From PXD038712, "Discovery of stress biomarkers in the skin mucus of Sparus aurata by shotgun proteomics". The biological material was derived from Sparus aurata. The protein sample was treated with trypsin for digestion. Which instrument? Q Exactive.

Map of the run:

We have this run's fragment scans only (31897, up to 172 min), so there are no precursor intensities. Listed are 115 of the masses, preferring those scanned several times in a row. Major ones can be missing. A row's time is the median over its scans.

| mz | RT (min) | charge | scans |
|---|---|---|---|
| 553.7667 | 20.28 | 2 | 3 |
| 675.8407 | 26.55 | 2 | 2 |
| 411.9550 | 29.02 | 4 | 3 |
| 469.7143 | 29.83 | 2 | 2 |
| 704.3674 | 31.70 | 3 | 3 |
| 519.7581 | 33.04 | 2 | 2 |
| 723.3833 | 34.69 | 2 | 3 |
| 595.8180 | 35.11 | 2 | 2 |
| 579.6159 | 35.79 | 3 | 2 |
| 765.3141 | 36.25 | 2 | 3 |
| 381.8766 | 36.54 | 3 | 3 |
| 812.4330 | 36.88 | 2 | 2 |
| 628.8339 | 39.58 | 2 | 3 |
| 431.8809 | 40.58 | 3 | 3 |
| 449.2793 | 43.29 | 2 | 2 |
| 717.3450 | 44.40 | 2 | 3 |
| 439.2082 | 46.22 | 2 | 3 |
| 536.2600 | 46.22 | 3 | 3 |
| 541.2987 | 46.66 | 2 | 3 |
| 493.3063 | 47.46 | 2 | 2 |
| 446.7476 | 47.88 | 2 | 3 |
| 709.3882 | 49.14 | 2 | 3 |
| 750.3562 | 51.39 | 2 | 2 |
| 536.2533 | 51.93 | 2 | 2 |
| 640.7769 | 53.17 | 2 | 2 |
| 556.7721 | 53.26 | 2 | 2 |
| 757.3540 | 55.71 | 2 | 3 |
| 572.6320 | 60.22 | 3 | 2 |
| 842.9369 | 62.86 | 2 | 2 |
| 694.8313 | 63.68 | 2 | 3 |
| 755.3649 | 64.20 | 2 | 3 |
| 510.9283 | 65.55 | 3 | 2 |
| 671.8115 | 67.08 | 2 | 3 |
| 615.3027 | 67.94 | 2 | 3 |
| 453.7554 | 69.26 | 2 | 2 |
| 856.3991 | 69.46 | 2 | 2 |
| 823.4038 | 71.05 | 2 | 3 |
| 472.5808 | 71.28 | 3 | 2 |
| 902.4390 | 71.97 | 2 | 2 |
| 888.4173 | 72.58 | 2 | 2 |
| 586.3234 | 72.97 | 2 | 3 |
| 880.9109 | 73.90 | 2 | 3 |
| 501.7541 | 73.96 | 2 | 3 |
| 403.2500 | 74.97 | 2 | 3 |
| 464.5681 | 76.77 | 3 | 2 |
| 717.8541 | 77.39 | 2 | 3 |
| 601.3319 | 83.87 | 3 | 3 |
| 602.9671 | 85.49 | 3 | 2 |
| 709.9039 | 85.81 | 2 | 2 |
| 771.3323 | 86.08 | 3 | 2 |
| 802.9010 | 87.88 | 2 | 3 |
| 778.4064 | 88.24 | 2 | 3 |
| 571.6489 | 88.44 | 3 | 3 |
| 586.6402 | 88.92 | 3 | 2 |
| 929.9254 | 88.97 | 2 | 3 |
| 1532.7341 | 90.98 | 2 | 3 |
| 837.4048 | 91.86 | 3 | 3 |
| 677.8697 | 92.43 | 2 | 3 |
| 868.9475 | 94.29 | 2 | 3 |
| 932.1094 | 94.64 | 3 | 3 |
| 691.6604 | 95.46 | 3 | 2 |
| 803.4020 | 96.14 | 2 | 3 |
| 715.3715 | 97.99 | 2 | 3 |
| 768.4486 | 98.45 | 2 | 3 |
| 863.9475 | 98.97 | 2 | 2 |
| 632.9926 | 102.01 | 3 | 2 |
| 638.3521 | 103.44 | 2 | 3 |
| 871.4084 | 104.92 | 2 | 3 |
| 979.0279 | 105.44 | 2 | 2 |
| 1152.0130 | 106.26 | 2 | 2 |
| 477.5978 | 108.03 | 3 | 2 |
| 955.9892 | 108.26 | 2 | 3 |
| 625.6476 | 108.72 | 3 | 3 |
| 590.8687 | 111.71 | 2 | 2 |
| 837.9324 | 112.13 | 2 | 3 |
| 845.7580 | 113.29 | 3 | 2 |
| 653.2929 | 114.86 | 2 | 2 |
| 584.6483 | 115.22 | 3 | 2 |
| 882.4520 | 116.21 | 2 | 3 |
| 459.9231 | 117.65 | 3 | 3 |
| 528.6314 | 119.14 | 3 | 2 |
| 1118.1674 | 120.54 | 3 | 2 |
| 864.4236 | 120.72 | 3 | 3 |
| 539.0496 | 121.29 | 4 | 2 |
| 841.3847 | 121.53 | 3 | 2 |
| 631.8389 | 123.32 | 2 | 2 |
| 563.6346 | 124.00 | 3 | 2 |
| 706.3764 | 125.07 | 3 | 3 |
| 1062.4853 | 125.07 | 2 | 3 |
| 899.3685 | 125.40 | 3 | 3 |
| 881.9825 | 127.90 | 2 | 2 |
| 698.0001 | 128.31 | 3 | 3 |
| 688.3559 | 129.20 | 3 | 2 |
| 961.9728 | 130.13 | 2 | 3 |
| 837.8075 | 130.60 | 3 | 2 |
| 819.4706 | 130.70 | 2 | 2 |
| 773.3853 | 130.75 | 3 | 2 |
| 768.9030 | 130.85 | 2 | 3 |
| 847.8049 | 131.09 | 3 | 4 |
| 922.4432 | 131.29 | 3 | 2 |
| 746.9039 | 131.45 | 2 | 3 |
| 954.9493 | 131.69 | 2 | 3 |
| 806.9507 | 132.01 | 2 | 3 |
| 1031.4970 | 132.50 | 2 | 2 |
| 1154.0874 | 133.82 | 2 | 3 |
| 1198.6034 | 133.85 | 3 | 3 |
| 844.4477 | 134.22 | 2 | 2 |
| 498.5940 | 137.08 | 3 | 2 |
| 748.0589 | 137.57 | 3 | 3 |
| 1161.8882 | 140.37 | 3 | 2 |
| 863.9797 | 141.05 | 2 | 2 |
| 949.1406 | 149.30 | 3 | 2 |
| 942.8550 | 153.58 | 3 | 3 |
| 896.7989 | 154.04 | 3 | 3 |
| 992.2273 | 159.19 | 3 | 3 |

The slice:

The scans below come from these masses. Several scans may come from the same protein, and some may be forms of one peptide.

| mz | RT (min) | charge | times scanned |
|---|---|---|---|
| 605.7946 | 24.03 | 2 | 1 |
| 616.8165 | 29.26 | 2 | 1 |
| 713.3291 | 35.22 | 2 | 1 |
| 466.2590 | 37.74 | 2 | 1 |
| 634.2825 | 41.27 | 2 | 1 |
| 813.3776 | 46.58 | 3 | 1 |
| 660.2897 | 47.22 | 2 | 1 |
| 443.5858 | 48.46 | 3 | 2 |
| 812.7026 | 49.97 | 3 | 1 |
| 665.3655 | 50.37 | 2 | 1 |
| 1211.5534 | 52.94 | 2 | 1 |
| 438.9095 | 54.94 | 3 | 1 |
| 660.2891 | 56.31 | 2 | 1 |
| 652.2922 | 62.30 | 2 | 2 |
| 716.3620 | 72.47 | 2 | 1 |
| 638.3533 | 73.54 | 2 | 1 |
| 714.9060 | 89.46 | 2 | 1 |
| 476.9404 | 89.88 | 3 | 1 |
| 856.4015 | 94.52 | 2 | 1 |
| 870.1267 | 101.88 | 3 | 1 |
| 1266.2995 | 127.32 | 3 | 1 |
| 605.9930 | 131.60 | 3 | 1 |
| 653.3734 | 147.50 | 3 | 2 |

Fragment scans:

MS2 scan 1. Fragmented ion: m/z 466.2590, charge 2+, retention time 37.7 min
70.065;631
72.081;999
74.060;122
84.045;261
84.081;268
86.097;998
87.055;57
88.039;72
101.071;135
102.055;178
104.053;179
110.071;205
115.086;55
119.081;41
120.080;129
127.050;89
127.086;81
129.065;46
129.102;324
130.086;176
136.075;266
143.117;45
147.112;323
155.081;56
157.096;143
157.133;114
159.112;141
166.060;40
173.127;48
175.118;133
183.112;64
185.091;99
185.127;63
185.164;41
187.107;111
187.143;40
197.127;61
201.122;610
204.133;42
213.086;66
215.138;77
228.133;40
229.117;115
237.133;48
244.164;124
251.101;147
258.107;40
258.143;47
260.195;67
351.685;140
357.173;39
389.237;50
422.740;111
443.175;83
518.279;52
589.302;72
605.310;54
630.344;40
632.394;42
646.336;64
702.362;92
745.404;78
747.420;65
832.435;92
Fragment assignments:
* 147.112 = y1 +K
* 260.195 = y2 +I
* 632.394 = y6
* 747.420 = y7 +D
* 422.740 = y8 2+ +P
* 185.091 = b2 +SP
* 129.102 = y1-H2O
* 130.086 = y1-NH3
* 201.122 = y4-NH3 2+
* 157.096 = a2
* 70.065 = imm(P)
* 74.060 = imm(T)
* 84.081 = imm(K-NH3)
* 86.097 = imm(L/I)
* 88.039 = imm(D)
Candidate peptides:
#1 SPDTLASIK (confidence 90%)
Source protein: SLIT-ROBO Rho GTPase-activating protein 2 (SRGAP2C, A0A671UXZ9)
Probably mixed in: VSVQELEK (2+, m/z 466.26): b2 187.107, y3 389.237, y4 518.279, y5 646.336, y6 745.404, y7 832.435

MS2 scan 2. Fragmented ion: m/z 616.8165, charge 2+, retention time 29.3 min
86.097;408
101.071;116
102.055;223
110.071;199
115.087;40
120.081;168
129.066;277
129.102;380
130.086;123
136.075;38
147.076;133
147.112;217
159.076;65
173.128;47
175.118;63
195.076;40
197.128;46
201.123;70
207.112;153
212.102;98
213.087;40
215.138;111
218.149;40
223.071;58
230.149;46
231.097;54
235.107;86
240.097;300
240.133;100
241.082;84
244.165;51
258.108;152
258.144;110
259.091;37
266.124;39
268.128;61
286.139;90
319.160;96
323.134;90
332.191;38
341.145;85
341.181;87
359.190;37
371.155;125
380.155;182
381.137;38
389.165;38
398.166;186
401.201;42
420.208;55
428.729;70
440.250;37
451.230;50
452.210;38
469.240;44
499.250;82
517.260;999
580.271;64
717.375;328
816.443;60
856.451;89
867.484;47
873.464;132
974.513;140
Fragment assignments:
* 147.112 = y1 +K
* 319.160 = y3 +GD
* 420.208 = y4 +T
* 517.260 = y5 +P
* 717.375 = y7 +TV
* 359.190 = y7 2+
* 816.443 = y8 +V
* 873.464 = y9 +G
* 974.513 = y10 +T
* 258.108 = b2 +EQ
* 129.102 = y1-H2O
* 130.086 = y1-NH3
* 499.250 = y5-H2O
* 240.097 = b2-H2O
* 241.082 = b2-NH3
* 341.145 = b3-H2O
* 398.166 = b4-H2O
* 102.055 = a1
* 159.076 = internal TG
* 173.128 = internal VT-CO
* 197.128 = internal VP
* 201.123 = internal VT
* 240.133 = internal TGV-H2O
* 258.144 = internal TGV
* 371.155 = internal PTGD
* 101.071 = imm(Q)
Candidate peptides:
#1 EQTGVTVPTGDK selected as M+1 (confidence 99%)
Source protein: Spartin a (SPART, A0A671WUU1)

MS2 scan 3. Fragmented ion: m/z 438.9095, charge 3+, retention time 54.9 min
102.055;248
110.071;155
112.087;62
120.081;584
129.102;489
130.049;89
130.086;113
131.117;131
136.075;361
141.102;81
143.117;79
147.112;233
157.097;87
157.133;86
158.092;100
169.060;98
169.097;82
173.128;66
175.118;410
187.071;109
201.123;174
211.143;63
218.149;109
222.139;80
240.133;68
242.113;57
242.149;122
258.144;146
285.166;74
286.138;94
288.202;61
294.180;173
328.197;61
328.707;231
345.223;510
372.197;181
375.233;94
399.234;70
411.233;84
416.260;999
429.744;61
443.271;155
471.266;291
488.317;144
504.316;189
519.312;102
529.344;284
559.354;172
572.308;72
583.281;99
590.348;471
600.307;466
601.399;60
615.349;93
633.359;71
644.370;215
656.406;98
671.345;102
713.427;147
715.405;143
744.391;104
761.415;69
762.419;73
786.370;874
Fragment assignments:
* 175.118 = y1 +R
* 288.202 = y2 +L
* 345.223 = y3 +G
* 416.260 = y4 +A
* 529.344 = y5 +I
* 644.370 = y6 +D
* 715.405 = y7 +A
* 285.166 = b2 +RQ
* 372.197 = b3 +S
* 471.266 = b4 +V
* 600.307 = b5 +E
* 671.345 = b6 +A
* 786.370 = b7 +D
* 158.092 = y1-NH3
* 328.197 = y3-NH3
* 399.234 = y4-NH3
* 583.281 = b5-NH3
* 443.271 = a4
* 187.071 = internal AD
* 242.149 = internal IAG
* 102.055 = imm(E)
* 112.087 = imm(R-NH3)
Candidate peptides:
#1 RQSVEADIAGLR (confidence 99%)
Source protein: Keratin, type I cytoskeletal 13-like (LOC115575999, A0A671WEC4) (or a close relative)

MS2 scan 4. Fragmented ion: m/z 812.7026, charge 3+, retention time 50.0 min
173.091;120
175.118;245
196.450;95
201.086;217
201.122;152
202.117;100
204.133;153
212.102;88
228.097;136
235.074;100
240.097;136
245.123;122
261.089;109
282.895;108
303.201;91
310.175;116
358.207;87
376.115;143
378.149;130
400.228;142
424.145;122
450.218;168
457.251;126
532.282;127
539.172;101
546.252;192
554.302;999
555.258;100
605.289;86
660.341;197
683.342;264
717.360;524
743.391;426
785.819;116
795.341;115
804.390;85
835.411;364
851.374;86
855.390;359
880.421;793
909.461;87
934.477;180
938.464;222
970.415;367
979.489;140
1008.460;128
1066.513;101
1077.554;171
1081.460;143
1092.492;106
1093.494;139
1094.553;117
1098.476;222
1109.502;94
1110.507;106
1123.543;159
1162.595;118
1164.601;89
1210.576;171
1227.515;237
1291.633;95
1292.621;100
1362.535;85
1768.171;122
Fragment assignments:
* 175.118 = y1 +R
* 532.282 = y6
* 660.341 = y8 +GA
* 717.360 = y9 +G
* 880.421 = y10 +Y
* 979.489 = y11 +V
* 1066.513 = y12 +S
* 1123.543 = y13 +G
* 1210.576 = y14 +S
* 235.074 = b2 +SM[Oxidation]
* 400.228 = y4-H2O
* 457.251 = y5-H2O
* 851.374 = b18-H2O 2+
Candidate peptides:
#1 SM[Oxidation]SSGGYGGGGRRSGSVYGGAGGSGVR (confidence 90%)
Source protein: Keratin, type I cytoskeletal 13-like (LOC115575999, A0A671WEC4) (or a close relative)

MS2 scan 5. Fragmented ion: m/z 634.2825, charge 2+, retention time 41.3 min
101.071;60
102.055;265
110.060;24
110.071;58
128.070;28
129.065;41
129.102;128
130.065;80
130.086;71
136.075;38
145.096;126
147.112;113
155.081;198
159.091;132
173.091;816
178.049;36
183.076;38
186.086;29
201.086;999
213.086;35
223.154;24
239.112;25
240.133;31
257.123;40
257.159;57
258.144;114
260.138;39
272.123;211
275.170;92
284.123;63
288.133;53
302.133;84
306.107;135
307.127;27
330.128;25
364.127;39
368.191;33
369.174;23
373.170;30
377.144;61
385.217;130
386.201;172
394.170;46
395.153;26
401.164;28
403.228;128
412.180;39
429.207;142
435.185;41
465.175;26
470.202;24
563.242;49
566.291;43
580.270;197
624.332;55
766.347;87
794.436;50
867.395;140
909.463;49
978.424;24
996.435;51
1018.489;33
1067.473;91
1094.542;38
Fragment assignments: nothing assigned
Candidate peptides: not identified

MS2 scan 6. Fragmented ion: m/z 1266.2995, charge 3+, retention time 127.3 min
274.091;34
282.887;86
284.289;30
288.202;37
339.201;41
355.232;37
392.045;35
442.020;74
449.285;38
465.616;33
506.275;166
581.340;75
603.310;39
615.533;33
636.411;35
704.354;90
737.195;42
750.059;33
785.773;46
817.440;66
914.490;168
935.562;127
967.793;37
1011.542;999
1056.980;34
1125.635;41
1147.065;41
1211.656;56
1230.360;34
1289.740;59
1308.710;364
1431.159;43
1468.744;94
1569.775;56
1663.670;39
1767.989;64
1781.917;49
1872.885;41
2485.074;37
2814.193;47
Fragment assignments:
* 288.202 = y2 +LR
* 603.310 = y5 +ADE
* 704.354 = y6 +T
* 817.440 = y7 +L
* 914.490 = y8 +P
* 1011.542 = y9 +P
* 506.275 = y9 2+
* 1211.656 = y11 +SL
* 1308.710 = y12 +P
* 1468.744 = y13 +C[Carbamidomethyl]
* 1569.775 = y14 +T
* 1431.159 = y29 2+
* 355.232 = b3 +LQL
* 935.562 = b8
* 1289.740 = b12
* 339.201 = b6-NH3 2+
Candidate peptides:
#1 LQLNKPQLPLGSSSDSDGSGSGTTC[Carbamidomethyl]PSLPPLTADELR selected as M+1 (confidence 90%)
Source protein: Adenosine deaminase RNA specific (adar, A0A671WCS5)

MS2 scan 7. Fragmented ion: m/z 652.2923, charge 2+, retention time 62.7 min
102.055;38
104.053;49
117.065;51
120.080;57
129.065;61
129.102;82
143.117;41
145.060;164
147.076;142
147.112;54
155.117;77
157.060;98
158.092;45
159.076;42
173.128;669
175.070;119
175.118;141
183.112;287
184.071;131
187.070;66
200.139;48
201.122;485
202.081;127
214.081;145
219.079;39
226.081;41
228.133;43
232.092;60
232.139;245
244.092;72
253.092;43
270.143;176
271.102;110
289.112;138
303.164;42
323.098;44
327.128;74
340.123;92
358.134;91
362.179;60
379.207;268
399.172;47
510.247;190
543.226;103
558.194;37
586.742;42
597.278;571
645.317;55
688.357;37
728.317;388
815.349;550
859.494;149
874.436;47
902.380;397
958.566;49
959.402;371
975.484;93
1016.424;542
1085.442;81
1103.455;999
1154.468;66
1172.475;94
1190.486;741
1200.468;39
Fragment assignments:
* 175.118 = y1 +R
* 232.139 = y2 +G
* 379.207 = y3 +F
* 510.247 = y4 +M
* 597.278 = y5 +S
* 728.317 = y6 +M
* 815.349 = y7 +S
* 902.380 = y8 +S
* 959.402 = y9 +G
* 1016.424 = y10 +G
* 1103.455 = y11 +S
* 1190.486 = y12 +S
* 201.122 = b2 +IS
* 158.092 = y1-NH3
* 362.179 = y3-NH3
* 399.172 = y7-H2O 2+
* 1085.442 = y11-H2O
* 543.226 = y11-H2O 2+
* 1172.475 = y12-H2O
* 586.742 = y12-H2O 2+
* 183.112 = b2-H2O
* 270.143 = b3-H2O
* 173.128 = a2
* 117.065 = internal SG-CO
* 145.060 = internal SG
* 147.076 = internal SS-CO
* 157.060 = internal SS-H2O
* 175.070 = internal SS
* 184.071 = internal SGG-H2O
* 202.081 = internal SGG
* 214.081 = internal SSG-H2O
* 219.079 = internal SM
* 232.092 = internal SSG
* 289.112 = internal SSGG
* 104.053 = imm(M)
* 120.080 = imm(F)
Candidate peptides:
#1 ISSGGSSMSMFGR (confidence 99%)
Source protein: Keratin, type I cytoskeletal 13-like (LOC115575999, A0A671WEC4) (or a close relative)

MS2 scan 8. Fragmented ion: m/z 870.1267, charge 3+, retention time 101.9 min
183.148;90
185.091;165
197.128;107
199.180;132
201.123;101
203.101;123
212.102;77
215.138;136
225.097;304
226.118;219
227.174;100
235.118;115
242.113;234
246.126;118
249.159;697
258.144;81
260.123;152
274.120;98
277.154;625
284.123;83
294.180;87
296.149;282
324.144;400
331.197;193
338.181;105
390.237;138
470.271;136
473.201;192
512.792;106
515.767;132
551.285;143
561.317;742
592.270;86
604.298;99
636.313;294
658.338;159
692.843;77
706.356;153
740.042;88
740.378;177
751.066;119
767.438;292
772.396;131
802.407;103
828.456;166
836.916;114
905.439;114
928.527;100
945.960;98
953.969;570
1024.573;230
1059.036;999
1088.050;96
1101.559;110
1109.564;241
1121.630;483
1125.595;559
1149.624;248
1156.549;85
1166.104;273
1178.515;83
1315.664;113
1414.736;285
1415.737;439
Fragment assignments:
* 1315.664 = y11
* 658.338 = y11 2+
* 772.396 = y13 2+ +LD
* 836.916 = y14 2+ +E
* 905.439 = y15 2+ +H
* 953.969 = y16 2+ +P
* 1059.036 = y18 2+ +PL
* 1109.564 = y19 2+ +T
* 740.042 = y19 3+
* 1166.104 = y20 2+ +L
* 277.154 = b2 +YL
* 390.237 = b3 +L
* 249.159 = a2
* 592.270 = internal PHELD
* 740.378 = y19 3+ isotope
Candidate peptides:
#1 YLLTPLPHELDQNPNITESTRR selected as M+1 (confidence 90%)
Probably mixed in: SHLDDESTNYDKPPYDYSPQPPVESNLPLR (4+, m/z 869.16): b2 225.097, b3 338.181, y7 828.456, y9 1024.573, y10 1121.630

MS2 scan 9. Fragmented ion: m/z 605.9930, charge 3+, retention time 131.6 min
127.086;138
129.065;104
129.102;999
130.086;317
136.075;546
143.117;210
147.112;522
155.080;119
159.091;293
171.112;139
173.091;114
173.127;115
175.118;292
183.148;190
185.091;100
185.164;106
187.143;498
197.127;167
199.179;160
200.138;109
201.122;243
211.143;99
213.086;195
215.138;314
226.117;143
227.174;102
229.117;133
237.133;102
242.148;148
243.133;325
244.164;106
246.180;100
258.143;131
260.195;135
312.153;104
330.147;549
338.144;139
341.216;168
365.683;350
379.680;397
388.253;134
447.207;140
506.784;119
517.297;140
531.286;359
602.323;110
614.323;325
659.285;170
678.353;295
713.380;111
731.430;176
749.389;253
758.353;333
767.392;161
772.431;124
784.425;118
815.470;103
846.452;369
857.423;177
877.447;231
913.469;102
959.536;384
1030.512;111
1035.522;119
Fragment assignments:
* 147.112 = y1 +K
* 260.195 = y2 +L
* 388.253 = y3 +Q
* 517.297 = y4 +E
* 731.430 = y6 +TL
* 846.452 = y7 +D
* 959.536 = y8 +L
* 447.207 = b4
* 659.285 = b6 +PD
* 330.147 = b6 2+
* 758.353 = b7 +V
* 379.680 = b7 2+
* 857.423 = b8 +V
* 129.102 = y1-H2O
* 130.086 = y1-NH3
* 312.153 = internal PDV
Candidate peptides:
#1 HTHAPDVVLDTLEQLK (confidence 99%)
Source protein: SLIT-ROBO Rho GTPase-activating protein 2 (SRGAP2C, A0A671UXZ9)
Probably mixed in: QTNLENLEQAFGVAER (3+, m/z 606.97): y1 175.118, y5 531.286, y6 678.353, y7 749.389, y8 877.447

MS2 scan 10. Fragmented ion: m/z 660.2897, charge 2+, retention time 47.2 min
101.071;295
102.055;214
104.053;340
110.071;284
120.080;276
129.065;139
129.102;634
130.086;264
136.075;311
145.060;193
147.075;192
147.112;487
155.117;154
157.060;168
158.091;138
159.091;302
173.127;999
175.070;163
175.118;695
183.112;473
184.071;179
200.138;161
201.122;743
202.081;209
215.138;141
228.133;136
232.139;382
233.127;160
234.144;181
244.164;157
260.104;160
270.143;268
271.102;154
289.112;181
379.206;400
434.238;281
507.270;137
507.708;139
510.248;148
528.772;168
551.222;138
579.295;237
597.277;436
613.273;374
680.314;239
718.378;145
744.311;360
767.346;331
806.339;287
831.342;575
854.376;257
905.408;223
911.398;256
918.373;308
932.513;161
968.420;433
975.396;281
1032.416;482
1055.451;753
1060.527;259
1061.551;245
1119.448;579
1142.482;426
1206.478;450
Against scan 7, the neutral mass is about 15.99 Da heavier. Recurring here: scan 7's b2, y1, y2, y3, y4 and y5. Shifted by that mass: scan 7's y6 to 744.311, y7 to 831.342, y8 to 918.373, y9 to 975.396, y10 to 1032.416.
Fragment assignments:
* 175.118 = y1 +R
* 232.139 = y2 +G
* 379.206 = y3 +F
* 510.248 = y4 +M
* 597.277 = y5 +S
* 744.311 = y6 +M[Oxidation]
* 831.342 = y7 +S
* 918.373 = y8 +S
* 975.396 = y9 +G
* 1032.416 = y10 +G
* 1119.448 = y11 +S
* 1206.478 = y12 +S
* 201.122 = b2 +IS
* 158.091 = y1-NH3
* 680.314 = y6-CH4SO
* 767.346 = y7-CH4SO
* 854.376 = y8-CH4SO
* 911.398 = y9-CH4SO
* 968.420 = y10-CH4SO
* 507.708 = y10-H2O 2+
* 1055.451 = y11-CH4SO
* 551.222 = y11-H2O 2+
* 1142.482 = y12-CH4SO
* 183.112 = b2-H2O
* 270.143 = b3-H2O
* 173.127 = a2
* 145.060 = internal SG
* 147.075 = internal SS-CO
* 157.060 = internal SS-H2O
* 175.070 = internal SS
* 184.071 = internal SGG-H2O
* 202.081 = internal SGG
* 289.112 = internal SSGG
* 104.053 = imm(M)
* 120.080 = imm(F)
Candidate peptides:
#1 ISSGGSSM[Oxidation]SMFGR (confidence 80%)
#2 ISSGGSSMSM[Oxidation]FGR (confidence 20%)
The site of the modification is ambiguous.
Source protein: Keratin, type I cytoskeletal 13-like (LOC115575999, A0A671WEC4) (or a close relative)

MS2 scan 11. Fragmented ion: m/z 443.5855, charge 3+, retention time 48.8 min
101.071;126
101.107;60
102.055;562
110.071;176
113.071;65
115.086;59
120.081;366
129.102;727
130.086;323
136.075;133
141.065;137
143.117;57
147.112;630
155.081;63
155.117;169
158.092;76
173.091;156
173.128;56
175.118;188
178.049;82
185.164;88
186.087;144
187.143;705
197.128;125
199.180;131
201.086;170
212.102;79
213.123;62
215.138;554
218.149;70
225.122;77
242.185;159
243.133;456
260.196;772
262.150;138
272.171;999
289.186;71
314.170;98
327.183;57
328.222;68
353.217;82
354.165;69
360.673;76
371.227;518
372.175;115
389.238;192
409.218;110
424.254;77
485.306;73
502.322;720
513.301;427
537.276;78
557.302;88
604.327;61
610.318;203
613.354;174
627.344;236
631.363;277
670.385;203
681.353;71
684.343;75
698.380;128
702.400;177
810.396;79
Fragment assignments:
* 147.112 = y1 +K
* 260.196 = y2 +L
* 389.238 = y3 +E
* 502.322 = y4 +L
* 631.363 = y5 +E
* 702.400 = y6 +A
* 242.185 = b2 +KL
* 371.227 = b3 +E
* 513.301 = b5 +AA
* 627.344 = b6 +N
* 698.380 = b7 +A
* 129.102 = y1-H2O
* 130.086 = y1-NH3
* 613.354 = y5-H2O
* 353.217 = b3-H2O
* 424.254 = b4-H2O
* 213.123 = b4-NH3 2+
* 610.318 = b6-NH3
* 681.353 = b7-NH3
* 810.396 = b8-NH3
* 101.107 = a1
* 485.306 = a5
* 670.385 = a7
* 158.092 = internal AN-CO
* 173.091 = internal EA-CO
* 186.087 = internal AN
* 201.086 = internal EA
* 215.138 = internal LE-CO
* 225.122 = internal LE-H2O
* 243.133 = internal LE
* 314.170 = internal LEA
* 354.165 = internal ELE-H2O
* 372.175 = internal ELE
* 102.055 = imm(E)
Candidate peptides:
#1 KLEAANAELELK (confidence 99%)
Source protein: Keratin, type I cytoskeletal 13-like (LOC115575999, A0A671WEC4) (or a close relative)

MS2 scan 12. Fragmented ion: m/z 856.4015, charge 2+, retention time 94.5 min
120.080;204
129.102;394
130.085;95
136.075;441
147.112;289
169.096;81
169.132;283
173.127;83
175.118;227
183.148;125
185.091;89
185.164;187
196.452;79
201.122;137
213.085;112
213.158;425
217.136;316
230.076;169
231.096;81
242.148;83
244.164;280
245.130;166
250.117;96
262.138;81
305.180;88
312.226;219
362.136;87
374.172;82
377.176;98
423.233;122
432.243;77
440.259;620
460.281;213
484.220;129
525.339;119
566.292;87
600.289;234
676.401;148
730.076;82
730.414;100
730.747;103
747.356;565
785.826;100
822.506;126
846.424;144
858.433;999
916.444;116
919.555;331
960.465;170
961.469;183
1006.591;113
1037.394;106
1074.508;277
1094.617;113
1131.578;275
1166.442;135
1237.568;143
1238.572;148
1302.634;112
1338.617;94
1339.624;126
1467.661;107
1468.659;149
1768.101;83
Fragment assignments:
* 175.118 = y1 +R
* 440.259 = y4 +PPA
* 600.289 = y5 +C[Carbamidomethyl]
* 747.356 = y6 +F
* 846.424 = y7 +V
* 960.465 = y8 +N
* 1074.508 = y9 +N
* 1237.568 = y10 +Y
* 1338.617 = y11 +T
* 1467.661 = y12 +E
* 245.130 = b2 +LM
* 374.172 = b3 +E
* 423.233 = y4-NH3
* 217.136 = a2
* 362.136 = internal MET
* 120.080 = imm(F)
* 136.075 = imm(Y)
* 961.469 = y8 isotope
* 1238.572 = y10 isotope
* 1339.624 = y11 isotope
* 1468.659 = y12 isotope
Candidate peptides:
#1 LMETYNNVFC[Carbamidomethyl]PPAR (confidence 99%)
Source protein: SLIT-ROBO Rho GTPase-activating protein 2 (SRGAP2C, A0A671UXZ9)

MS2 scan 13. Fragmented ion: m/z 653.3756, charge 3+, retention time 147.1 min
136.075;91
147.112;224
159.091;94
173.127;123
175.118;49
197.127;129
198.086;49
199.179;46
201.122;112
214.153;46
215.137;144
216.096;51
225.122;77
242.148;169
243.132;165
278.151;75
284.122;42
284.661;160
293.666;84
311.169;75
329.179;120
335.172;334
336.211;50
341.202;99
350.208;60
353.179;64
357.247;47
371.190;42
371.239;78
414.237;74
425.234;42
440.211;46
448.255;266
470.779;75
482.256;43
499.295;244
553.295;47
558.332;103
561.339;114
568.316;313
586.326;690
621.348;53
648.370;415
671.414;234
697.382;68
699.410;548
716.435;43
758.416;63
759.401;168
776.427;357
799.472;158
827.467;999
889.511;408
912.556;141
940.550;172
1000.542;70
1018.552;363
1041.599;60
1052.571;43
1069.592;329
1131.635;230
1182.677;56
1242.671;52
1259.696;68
Fragment assignments:
* 147.112 = y1 +K
* 278.151 = y2 +M
* 335.172 = y3 +G
* 448.255 = y4 +L
* 561.339 = y5 +L
* 648.370 = y6 +S
* 776.427 = y7 +Q
* 889.511 = y8 +L
* 1018.552 = y9 +E
* 1131.635 = y10 +I
* 1259.696 = y11 +Q
* 371.239 = b3 +RTL
* 499.295 = b4 +Q
* 586.326 = b5 +S
* 293.666 = b5 2+
* 699.410 = b6 +L
* 350.208 = b6 2+
* 827.467 = b7 +Q
* 414.237 = b7 2+
* 940.550 = b8 +I
* 470.779 = b8 2+
* 1069.592 = b9 +E
* 1182.677 = b10 +L
* 758.416 = y7-H2O
* 759.401 = y7-NH3
* 1000.542 = y9-H2O
* 1242.671 = y11-NH3
* 621.348 = y11-H2O 2+
* 568.316 = b5-H2O
* 284.661 = b5-H2O 2+
* 341.202 = b6-H2O 2+
* 1052.571 = b9-NH3
* 558.332 = a5
* 671.414 = a6
* 799.472 = a7
* 912.556 = a8
* 1041.599 = a9
* 173.127 = internal SL-CO
* 197.127 = internal TL-H2O
* 198.086 = internal QS-H2O
* 201.122 = internal SL
* 214.153 = internal LQ-CO
* 215.137 = internal TL
* 216.096 = internal QS
* 225.122 = internal IE-H2O
* 242.148 = internal LQ
* 243.132 = internal IE
* 311.169 = internal LQS-H2O
* 329.179 = internal LQS
* 353.179 = internal QIE-H2O
* 371.190 = internal QIE
Candidate peptides:
#1 RTLQSLQIELQSLLGMK (confidence 99%)
Source protein: a variant or close relative of Keratin, type I cytoskeletal 13-like (LOC115575999, A0A671WEC4)

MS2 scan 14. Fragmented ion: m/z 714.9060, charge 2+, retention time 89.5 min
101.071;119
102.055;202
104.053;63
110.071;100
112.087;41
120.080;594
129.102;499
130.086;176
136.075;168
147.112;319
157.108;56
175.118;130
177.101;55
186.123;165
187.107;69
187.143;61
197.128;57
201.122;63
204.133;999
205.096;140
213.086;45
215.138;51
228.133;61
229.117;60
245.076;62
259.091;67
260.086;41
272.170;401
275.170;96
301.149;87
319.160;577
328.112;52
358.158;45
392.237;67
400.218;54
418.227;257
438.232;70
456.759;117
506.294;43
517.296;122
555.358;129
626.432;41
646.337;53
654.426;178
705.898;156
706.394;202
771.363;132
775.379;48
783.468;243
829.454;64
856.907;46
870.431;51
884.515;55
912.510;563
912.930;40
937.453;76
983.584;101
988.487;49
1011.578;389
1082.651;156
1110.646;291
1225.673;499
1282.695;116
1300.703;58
Fragment assignments:
* 147.112 = y1 +K
* 204.133 = y2 +G
* 319.160 = y3 +D
* 418.227 = y4 +V
* 517.296 = y5 +V
* 646.337 = y6 +E
* 775.379 = y7 +E
* 555.358 = b5
* 654.426 = b6 +V
* 783.468 = b7 +E
* 392.237 = b7 2+
* 912.510 = b8 +E
* 456.759 = b8 2+
* 1011.578 = b9 +V
* 506.294 = b9 2+
* 1110.646 = b10 +V
* 1225.673 = b11 +D
* 1282.695 = b12 +G
* 129.102 = y1-H2O
* 130.086 = y1-NH3
* 186.123 = y2-H2O
* 187.107 = y2-NH3
* 301.149 = y3-H2O
* 400.218 = y4-H2O
* 626.432 = a6
* 884.515 = a8
* 983.584 = a9
* 1082.651 = a10
* 705.898 = prec-H2O 2+
* 706.394 = prec-NH3 2+
* 201.122 = internal VT
* 229.117 = internal VE
* 259.091 = internal EE
* 358.158 = internal VEE
* 102.055 = imm(E)
* 112.087 = imm(R-NH3)
Candidate peptides:
#1 RVVTVVEEVVDGK (confidence 99%)
Source protein: a variant or close relative of Keratin, type I cytoskeletal 13-like (LOC115575999, A0A671WEC4)

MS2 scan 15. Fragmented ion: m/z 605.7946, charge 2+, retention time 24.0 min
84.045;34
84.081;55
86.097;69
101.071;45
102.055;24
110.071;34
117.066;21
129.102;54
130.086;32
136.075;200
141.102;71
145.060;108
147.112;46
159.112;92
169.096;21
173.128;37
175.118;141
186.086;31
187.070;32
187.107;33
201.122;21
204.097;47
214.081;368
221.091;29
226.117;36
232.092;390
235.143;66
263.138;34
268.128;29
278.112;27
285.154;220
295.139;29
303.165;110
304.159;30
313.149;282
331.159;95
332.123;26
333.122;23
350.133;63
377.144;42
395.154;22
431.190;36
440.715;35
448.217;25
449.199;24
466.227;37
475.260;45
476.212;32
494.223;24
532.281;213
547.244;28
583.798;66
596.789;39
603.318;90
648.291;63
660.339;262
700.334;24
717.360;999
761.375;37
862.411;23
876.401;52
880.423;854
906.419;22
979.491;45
Against scan 4, this peptide measures about 1225.51 Da lighter. The peaks in common include scan 4's y1, y6, y8, y9, y10 and y11.
Fragment assignments:
* 175.118 = y1 +R
* 475.260 = y5
* 532.281 = y6 +G
* 603.318 = y7 +A
* 660.339 = y8 +G
* 717.360 = y9 +G
* 880.423 = y10 +Y
* 440.715 = y10 2+
* 979.491 = y11 +V
* 145.060 = b2 +SG
* 232.092 = b3 +S
* 331.159 = b4 +V
* 494.223 = b5 +Y
* 700.334 = y9-NH3
* 862.411 = y10-H2O
* 214.081 = b3-H2O
* 313.149 = b4-H2O
* 476.212 = b5-H2O
* 117.066 = a2
* 204.097 = a3
* 303.165 = a4
* 466.227 = a5
* 596.789 = prec-H2O 2+
* 159.112 = internal SV-CO
* 169.096 = internal SV-H2O
* 186.086 = internal GGA
* 187.107 = internal SV
* 221.091 = internal YG
* 235.143 = internal VY-CO
* 263.138 = internal VY
* 278.112 = internal YGG
* 136.075 = imm(Y)
Candidate peptides:
#1 SGSVYGGAGGSGVR (confidence 99%)
Source protein: Keratin, type I cytoskeletal 13-like (LOC115575999, A0A671WEC4) (or a close relative)
Probably mixed in: M[Oxidation]GQDLTNEER (2+, m/z 604.76): y2 304.159, b3 333.122, y4 547.244, y5 648.291, y6 761.375, y7 876.401

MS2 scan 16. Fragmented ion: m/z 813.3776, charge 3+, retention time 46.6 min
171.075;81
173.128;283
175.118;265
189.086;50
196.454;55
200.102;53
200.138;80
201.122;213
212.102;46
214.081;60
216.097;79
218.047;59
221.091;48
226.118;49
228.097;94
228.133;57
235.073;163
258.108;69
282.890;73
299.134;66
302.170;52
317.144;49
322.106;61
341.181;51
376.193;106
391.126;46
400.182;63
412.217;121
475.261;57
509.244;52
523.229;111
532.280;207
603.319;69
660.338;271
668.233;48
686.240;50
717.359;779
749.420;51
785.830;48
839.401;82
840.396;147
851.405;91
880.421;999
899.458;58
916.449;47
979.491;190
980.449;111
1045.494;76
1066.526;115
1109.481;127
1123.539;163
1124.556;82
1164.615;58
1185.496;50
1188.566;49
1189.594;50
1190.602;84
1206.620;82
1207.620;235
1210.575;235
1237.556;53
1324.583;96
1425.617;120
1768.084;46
Fragment assignments:
* 175.118 = y1 +R
* 475.261 = y5
* 532.280 = y6 +G
* 603.319 = y7 +A
* 660.338 = y8 +G
* 717.359 = y9 +G
* 880.421 = y10 +Y
* 979.491 = y11 +V
* 1066.526 = y12 +S
* 1123.539 = y13 +G
* 1210.575 = y14 +S
* 235.073 = b2 +SM[Oxidation]
* 322.106 = b3 +S
* 686.240 = b7
* 171.075 = b2-CH4SO
* 258.108 = b3-CH4SO
* 391.126 = b4-H2O
* 668.233 = b7-H2O
* 221.091 = internal GY
Candidate peptides:
#1 SM[Oxidation]SSGGYGGGGRRSGSVYGGAGGSGVR selected as M+2 (confidence 99%)
Source protein: Keratin, type I cytoskeletal 13-like (LOC115575999, A0A671WEC4) (or a close relative)

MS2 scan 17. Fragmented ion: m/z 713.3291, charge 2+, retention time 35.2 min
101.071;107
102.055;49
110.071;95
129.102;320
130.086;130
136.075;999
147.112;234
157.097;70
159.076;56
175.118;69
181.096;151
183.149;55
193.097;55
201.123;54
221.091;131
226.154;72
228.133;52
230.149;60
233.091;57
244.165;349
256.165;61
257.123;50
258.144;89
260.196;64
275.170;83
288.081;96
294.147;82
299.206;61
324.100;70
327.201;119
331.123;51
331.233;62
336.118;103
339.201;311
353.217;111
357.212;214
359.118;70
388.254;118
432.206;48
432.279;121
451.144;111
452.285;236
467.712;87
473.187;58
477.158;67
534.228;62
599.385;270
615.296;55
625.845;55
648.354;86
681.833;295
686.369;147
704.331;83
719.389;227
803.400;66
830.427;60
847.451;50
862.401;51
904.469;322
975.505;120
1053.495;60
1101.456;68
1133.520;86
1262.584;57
Fragment assignments:
* 147.112 = y1 +K
* 260.196 = y2 +L
* 331.233 = y3 +A
* 432.279 = y4 +T
* 648.354 = y6 +TD
* 719.389 = y7 +A
* 847.451 = y8 +Q
* 904.469 = y9 +G
* 975.505 = y10 +A
* 1262.584 = y13 +GDD
* 221.091 = b2 +YG
* 336.118 = b3 +D
* 451.144 = b4 +D
* 129.102 = y1-H2O
* 130.086 = y1-NH3
* 830.427 = y8-NH3
* 193.097 = a2
* 257.123 = internal AGQ
* 288.081 = internal GDD
* 359.118 = internal GDDA
* 101.071 = imm(Q)
* 136.075 = imm(Y)
Candidate peptides:
#1 YGDDAGQATDTALK (confidence 99%)
Source protein: Spartin a (SPART, A0A671WUU1)

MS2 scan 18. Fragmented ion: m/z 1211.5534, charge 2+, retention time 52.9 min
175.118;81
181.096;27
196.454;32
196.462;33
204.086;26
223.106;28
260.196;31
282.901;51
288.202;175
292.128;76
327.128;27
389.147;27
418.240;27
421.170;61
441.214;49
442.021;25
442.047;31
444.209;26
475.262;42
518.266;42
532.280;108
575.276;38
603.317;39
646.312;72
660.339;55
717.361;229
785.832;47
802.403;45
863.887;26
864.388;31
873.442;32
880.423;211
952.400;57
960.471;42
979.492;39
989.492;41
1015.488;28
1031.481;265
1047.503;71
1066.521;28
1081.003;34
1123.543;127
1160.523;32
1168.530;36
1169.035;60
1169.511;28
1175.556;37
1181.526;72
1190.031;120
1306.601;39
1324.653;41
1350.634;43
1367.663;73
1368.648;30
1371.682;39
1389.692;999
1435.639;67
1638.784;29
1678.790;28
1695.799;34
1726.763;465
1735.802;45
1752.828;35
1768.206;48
Fragment assignments:
* 175.118 = y1 +R
* 418.240 = y4 +SGV
* 475.262 = y5 +G
* 532.280 = y6 +G
* 603.317 = y7 +A
* 660.339 = y8 +G
* 717.361 = y9 +G
* 880.423 = y10 +Y
* 979.492 = y11 +V
* 1066.521 = y12 +S
* 1123.543 = y13 +G
Candidate peptides:
#1 SMSSGGYGGGGRRSGSVYGGAGGSGVR selected as M+2 (confidence 90%)
Source protein: Keratin, type I cytoskeletal 13-like (LOC115575999, A0A671WEC4) (or a close relative)

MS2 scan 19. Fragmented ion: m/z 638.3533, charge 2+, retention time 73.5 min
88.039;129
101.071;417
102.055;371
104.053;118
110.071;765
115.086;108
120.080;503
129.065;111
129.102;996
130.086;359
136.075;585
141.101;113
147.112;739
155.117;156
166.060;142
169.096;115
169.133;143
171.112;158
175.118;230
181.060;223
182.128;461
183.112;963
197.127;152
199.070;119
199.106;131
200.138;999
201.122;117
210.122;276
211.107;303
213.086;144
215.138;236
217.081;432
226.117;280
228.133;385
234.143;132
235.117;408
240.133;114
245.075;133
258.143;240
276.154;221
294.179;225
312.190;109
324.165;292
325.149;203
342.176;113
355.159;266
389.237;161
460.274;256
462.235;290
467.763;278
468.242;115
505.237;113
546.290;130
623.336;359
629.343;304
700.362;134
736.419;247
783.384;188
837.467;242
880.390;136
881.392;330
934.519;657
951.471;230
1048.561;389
Fragment assignments:
* 147.112 = y1 +K
* 276.154 = y2 +E
* 389.237 = y3 +L
* 460.274 = y4 +A
* 623.336 = y5 +Y
* 736.419 = y6 +L
* 837.467 = y7 +T
* 934.519 = y8 +P
* 467.763 = y8 2+
* 1048.561 = y9 +N
* 228.133 = b2 +QV
* 342.176 = b3 +N
* 129.102 = y1-H2O
* 130.086 = y1-NH3
* 258.143 = y2-H2O
* 210.122 = b2-H2O
* 211.107 = b2-NH3
* 324.165 = b3-H2O
* 325.149 = b3-NH3
* 101.071 = a1
* 200.138 = a2
* 629.343 = prec-H2O 2+
* 171.112 = internal PT-CO
* 197.127 = internal TL-H2O
* 199.106 = internal PT
* 215.138 = internal TL
* 294.179 = internal PTL-H2O
* 312.190 = internal PTL
* 546.290 = internal PTLYA
* 102.055 = imm(E)
* 136.075 = imm(Y)
Candidate peptides:
#1 QVNPTLYALEK (confidence 99%)
Source protein: Adenosine deaminase RNA specific (adar, A0A671WCS5)

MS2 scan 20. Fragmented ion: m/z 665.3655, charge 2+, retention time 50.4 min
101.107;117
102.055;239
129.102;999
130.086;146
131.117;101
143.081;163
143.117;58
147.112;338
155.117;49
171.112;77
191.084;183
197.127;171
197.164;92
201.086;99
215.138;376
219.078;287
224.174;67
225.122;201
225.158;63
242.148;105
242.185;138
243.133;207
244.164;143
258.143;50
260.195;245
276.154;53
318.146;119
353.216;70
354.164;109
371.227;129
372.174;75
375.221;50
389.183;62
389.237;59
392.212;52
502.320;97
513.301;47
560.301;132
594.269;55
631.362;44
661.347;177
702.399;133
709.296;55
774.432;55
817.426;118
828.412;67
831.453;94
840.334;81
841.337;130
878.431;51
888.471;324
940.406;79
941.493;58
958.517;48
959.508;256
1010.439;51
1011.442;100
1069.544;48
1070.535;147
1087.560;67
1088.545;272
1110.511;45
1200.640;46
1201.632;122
Against scan 11, the neutral mass is about 0.98 Da heavier. Recurring here: scan 11's b3, b5, y1, y2, y3, y4, y5 and y6.
Fragment assignments:
* 147.112 = y1 +K
* 260.195 = y2 +L
* 389.237 = y3 +E
* 502.320 = y4 +L
* 631.362 = y5 +E
* 702.399 = y6 +A
* 817.426 = y7 +N[Deamidated]
* 888.471 = y8 +A
* 959.508 = y9 +A
* 1088.545 = y10 +E
* 1201.632 = y11 +L
* 242.185 = b2 +KL
* 371.227 = b3 +E
* 513.301 = b5 +AA
* 828.412 = b8 +N[Deamidated]AE
* 941.493 = b9 +L
* 1070.535 = b10 +E
* 129.102 = y1-H2O
* 130.086 = y1-NH3
* 224.174 = b2-H2O
* 225.158 = b2-NH3
* 353.216 = b3-H2O
* 101.107 = a1
* 354.164 = internal ELE-H2O
* 372.174 = internal ELE
* 102.055 = imm(E)
Candidate peptides:
#1 KLEAAN[Deamidated]AELELK (confidence 99%)
Source protein: Keratin, type I cytoskeletal 13-like (LOC115575999, A0A671WEC4) (or a close relative)

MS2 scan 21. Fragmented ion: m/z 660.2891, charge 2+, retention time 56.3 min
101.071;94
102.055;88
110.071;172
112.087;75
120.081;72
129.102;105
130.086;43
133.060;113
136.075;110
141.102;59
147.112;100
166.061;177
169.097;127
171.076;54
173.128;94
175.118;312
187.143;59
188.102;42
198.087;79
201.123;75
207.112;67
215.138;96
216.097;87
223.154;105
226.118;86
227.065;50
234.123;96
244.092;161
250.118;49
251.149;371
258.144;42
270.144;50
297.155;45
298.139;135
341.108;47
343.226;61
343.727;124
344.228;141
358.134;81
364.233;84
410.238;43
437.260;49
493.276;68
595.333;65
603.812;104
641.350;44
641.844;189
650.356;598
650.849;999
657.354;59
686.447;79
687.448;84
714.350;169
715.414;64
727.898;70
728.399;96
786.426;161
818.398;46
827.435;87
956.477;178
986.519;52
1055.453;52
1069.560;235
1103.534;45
Fragment assignments:
* 175.118 = y1 +R
* 201.123 = b2 +IS
* 1055.453 = y11-CH4SO
* 270.144 = b3-H2O
* 173.128 = a2
* 112.087 = imm(R-NH3)
* 120.081 = imm(F)
Candidate peptides:
#1 ISSGGSSM[Oxidation]SMFGR (confidence 35%)
#2 ISSGGSSMSM[Oxidation]FGR (confidence 25%)
#3 another sequence or form (confidence 40%)
The site of the modification is ambiguous.
Source protein: Keratin, type I cytoskeletal 13-like (LOC115575999, A0A671WEC4) (or a close relative), if the peptide is right

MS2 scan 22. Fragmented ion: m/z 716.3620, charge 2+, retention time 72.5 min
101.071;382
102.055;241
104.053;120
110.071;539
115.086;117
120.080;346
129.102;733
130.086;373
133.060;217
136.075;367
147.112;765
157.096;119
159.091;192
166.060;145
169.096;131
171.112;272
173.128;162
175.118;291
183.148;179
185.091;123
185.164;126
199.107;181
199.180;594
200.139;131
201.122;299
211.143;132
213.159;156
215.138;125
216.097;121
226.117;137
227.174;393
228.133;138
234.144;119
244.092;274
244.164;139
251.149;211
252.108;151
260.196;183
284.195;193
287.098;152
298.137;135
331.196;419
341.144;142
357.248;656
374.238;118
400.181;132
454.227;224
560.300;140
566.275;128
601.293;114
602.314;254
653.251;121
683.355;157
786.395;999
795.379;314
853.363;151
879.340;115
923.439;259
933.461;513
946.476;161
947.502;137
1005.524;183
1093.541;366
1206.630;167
Fragment assignments:
* 147.112 = y1 +K
* 234.144 = y2 +S
* 331.196 = y3 +P
* 560.300 = y6 +ASA
* 786.395 = y8 +PE
* 933.461 = y9 +F
* 157.096 = b2 +VG
* 130.086 = y1-NH3
* 129.102 = a2
* 287.098 = internal GDN
* 298.137 = internal PEA
* 400.181 = internal GDNL
* 102.055 = imm(E)
* 120.080 = imm(F)
Candidate peptides:
#1 VGDNLFPEASAPSK (confidence 99%)
Source protein: Adenosine deaminase RNA specific (adar, A0A671WCS5)

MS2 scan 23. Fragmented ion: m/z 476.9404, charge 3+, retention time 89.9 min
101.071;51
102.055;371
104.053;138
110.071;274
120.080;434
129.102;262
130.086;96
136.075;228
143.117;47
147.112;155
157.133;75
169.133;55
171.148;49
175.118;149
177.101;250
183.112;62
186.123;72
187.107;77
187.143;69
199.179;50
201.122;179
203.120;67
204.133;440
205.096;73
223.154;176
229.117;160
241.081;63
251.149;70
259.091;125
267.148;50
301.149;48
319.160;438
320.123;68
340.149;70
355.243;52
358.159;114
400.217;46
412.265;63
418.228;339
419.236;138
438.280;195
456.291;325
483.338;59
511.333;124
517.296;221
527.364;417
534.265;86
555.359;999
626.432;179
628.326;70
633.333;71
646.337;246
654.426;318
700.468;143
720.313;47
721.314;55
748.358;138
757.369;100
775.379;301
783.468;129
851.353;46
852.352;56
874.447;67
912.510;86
Same neutral mass as scan 14, in a different charge state and at about the same time. The peaks in common include that scan's b8, y1, y2, y3, y4, y5, y6 and y7.
Fragment assignments:
* 147.112 = y1 +K
* 204.133 = y2 +G
* 319.160 = y3 +D
* 418.228 = y4 +V
* 517.296 = y5 +V
* 646.337 = y6 +E
* 775.379 = y7 +E
* 874.447 = y8 +V
* 355.243 = b3 +RVV
* 456.291 = b4 +T
* 555.359 = b5 +V
* 654.426 = b6 +V
* 783.468 = b7 +E
* 912.510 = b8 +E
* 129.102 = y1-H2O
* 130.086 = y1-NH3
* 186.123 = y2-H2O
* 187.107 = y2-NH3
* 301.149 = y3-H2O
* 400.217 = y4-H2O
* 628.326 = y6-H2O
* 757.369 = y7-H2O
* 120.080 = b2-NH3 2+
* 438.280 = b4-H2O
* 633.333 = b12-NH3 2+
* 527.364 = a5
* 626.432 = a6
* 183.112 = internal VT-H2O
* 201.122 = internal VT
* 229.117 = internal VE
* 241.081 = internal EE-H2O
* 259.091 = internal EE
* 340.149 = internal VEE-H2O
* 358.159 = internal VEE
* 102.055 = imm(E)
Candidate peptides:
#1 RVVTVVEEVVDGK (confidence 99%)
Source protein: a variant or close relative of Keratin, type I cytoskeletal 13-like (LOC115575999, A0A671WEC4)

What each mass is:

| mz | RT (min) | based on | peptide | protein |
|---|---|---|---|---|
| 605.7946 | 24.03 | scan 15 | SGSVYGGAGGSGVR | Keratin, type I cytoskeletal 13-like (A0A671WEC4) (or a close relative) |
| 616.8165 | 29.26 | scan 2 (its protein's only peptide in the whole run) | EQTGVTVPTGDK selected as M+1 | SPART (rests on one peptide) |
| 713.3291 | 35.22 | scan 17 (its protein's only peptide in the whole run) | YGDDAGQATDTALK | SPART (rests on one peptide) |
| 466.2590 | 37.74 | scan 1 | SPDTLASIK | SRGAP2C |
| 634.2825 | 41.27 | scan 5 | not assigned | - |
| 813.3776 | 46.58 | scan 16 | SM[Oxidation]SSGGYGGGGRRSGSVYGGAGGSGVR selected as M+2 | Keratin, type I cytoskeletal 13-like (A0A671WEC4) (or a close relative) |
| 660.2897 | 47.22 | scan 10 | ISSGGSSM[Oxidation]SMFGR (site uncertain) | Keratin, type I cytoskeletal 13-like (A0A671WEC4) (or a close relative) |
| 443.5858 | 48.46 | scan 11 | KLEAANAELELK | Keratin, type I cytoskeletal 13-like (A0A671WEC4) (or a close relative) |
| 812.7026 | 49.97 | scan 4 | SM[Oxidation]SSGGYGGGGRRSGSVYGGAGGSGVR | Keratin, type I cytoskeletal 13-like (A0A671WEC4) (or a close relative) |
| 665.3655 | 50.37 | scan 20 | KLEAAN[Deamidated]AELELK | Keratin, type I cytoskeletal 13-like (A0A671WEC4) (or a close relative) |
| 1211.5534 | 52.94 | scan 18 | SMSSGGYGGGGRRSGSVYGGAGGSGVR selected as M+2 | Keratin, type I cytoskeletal 13-like (A0A671WEC4) (or a close relative) |
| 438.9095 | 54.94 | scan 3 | RQSVEADIAGLR | Keratin, type I cytoskeletal 13-like (A0A671WEC4) (or a close relative) |
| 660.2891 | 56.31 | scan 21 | ISSGGSSM[Oxidation]SMFGR (only a guess) | Keratin, type I cytoskeletal 13-like (A0A671WEC4) (or a close relative), if the peptide is right |
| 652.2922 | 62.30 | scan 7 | ISSGGSSMSMFGR | Keratin, type I cytoskeletal 13-like (A0A671WEC4) (or a close relative) |
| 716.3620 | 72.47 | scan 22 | VGDNLFPEASAPSK | adar |
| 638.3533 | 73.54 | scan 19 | QVNPTLYALEK | adar |
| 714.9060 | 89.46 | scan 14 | RVVTVVEEVVDGK | a variant or close relative of Keratin, type I cytoskeletal 13-like (A0A671WEC4) |
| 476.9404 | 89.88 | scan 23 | RVVTVVEEVVDGK | a variant or close relative of Keratin, type I cytoskeletal 13-like (A0A671WEC4) |
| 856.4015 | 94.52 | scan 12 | LMETYNNVFC[Carbamidomethyl]PPAR | SRGAP2C |
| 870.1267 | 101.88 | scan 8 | YLLTPLPHELDQNPNITESTRR selected as M+1 | - |
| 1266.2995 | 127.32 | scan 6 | LQLNKPQLPLGSSSDSDGSGSGTTC[Carbamidomethyl]PSLPPLTADELR selected as M+1 | adar |
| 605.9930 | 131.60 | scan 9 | HTHAPDVVLDTLEQLK | SRGAP2C |
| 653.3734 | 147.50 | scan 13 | RTLQSLQIELQSLLGMK | a variant or close relative of Keratin, type I cytoskeletal 13-like (A0A671WEC4) |

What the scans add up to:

- Scans 1, 9 and 12: 3 peptides of SLIT-ROBO Rho GTPase-activating protein 2 (SRGAP2C, A0A671UXZ9). These scans cover residues 206-214, 328-341 and 976-991 of its 1139 residues.
- Scans 2 and 17: 2 peptides of Spartin a (SPART, A0A671WUU1). These scans cover residues 313-324 and 494-507 of its 559 residues.
- Scans 3, 4, 7, 10, 11, 13, 14, 15, 16, 18, 20 and 23: 7 peptides of Keratin, type I cytoskeletal 13-like (LOC115575999, A0A671WEC4) or of its close relatives. Scan 21 may belong here too.
- Scans 6, 19 and 22: 3 peptides of Adenosine deaminase RNA specific (adar, A0A671WCS5). These scans cover residues 451-461, 790-803 and 824-860 of its 1378 residues.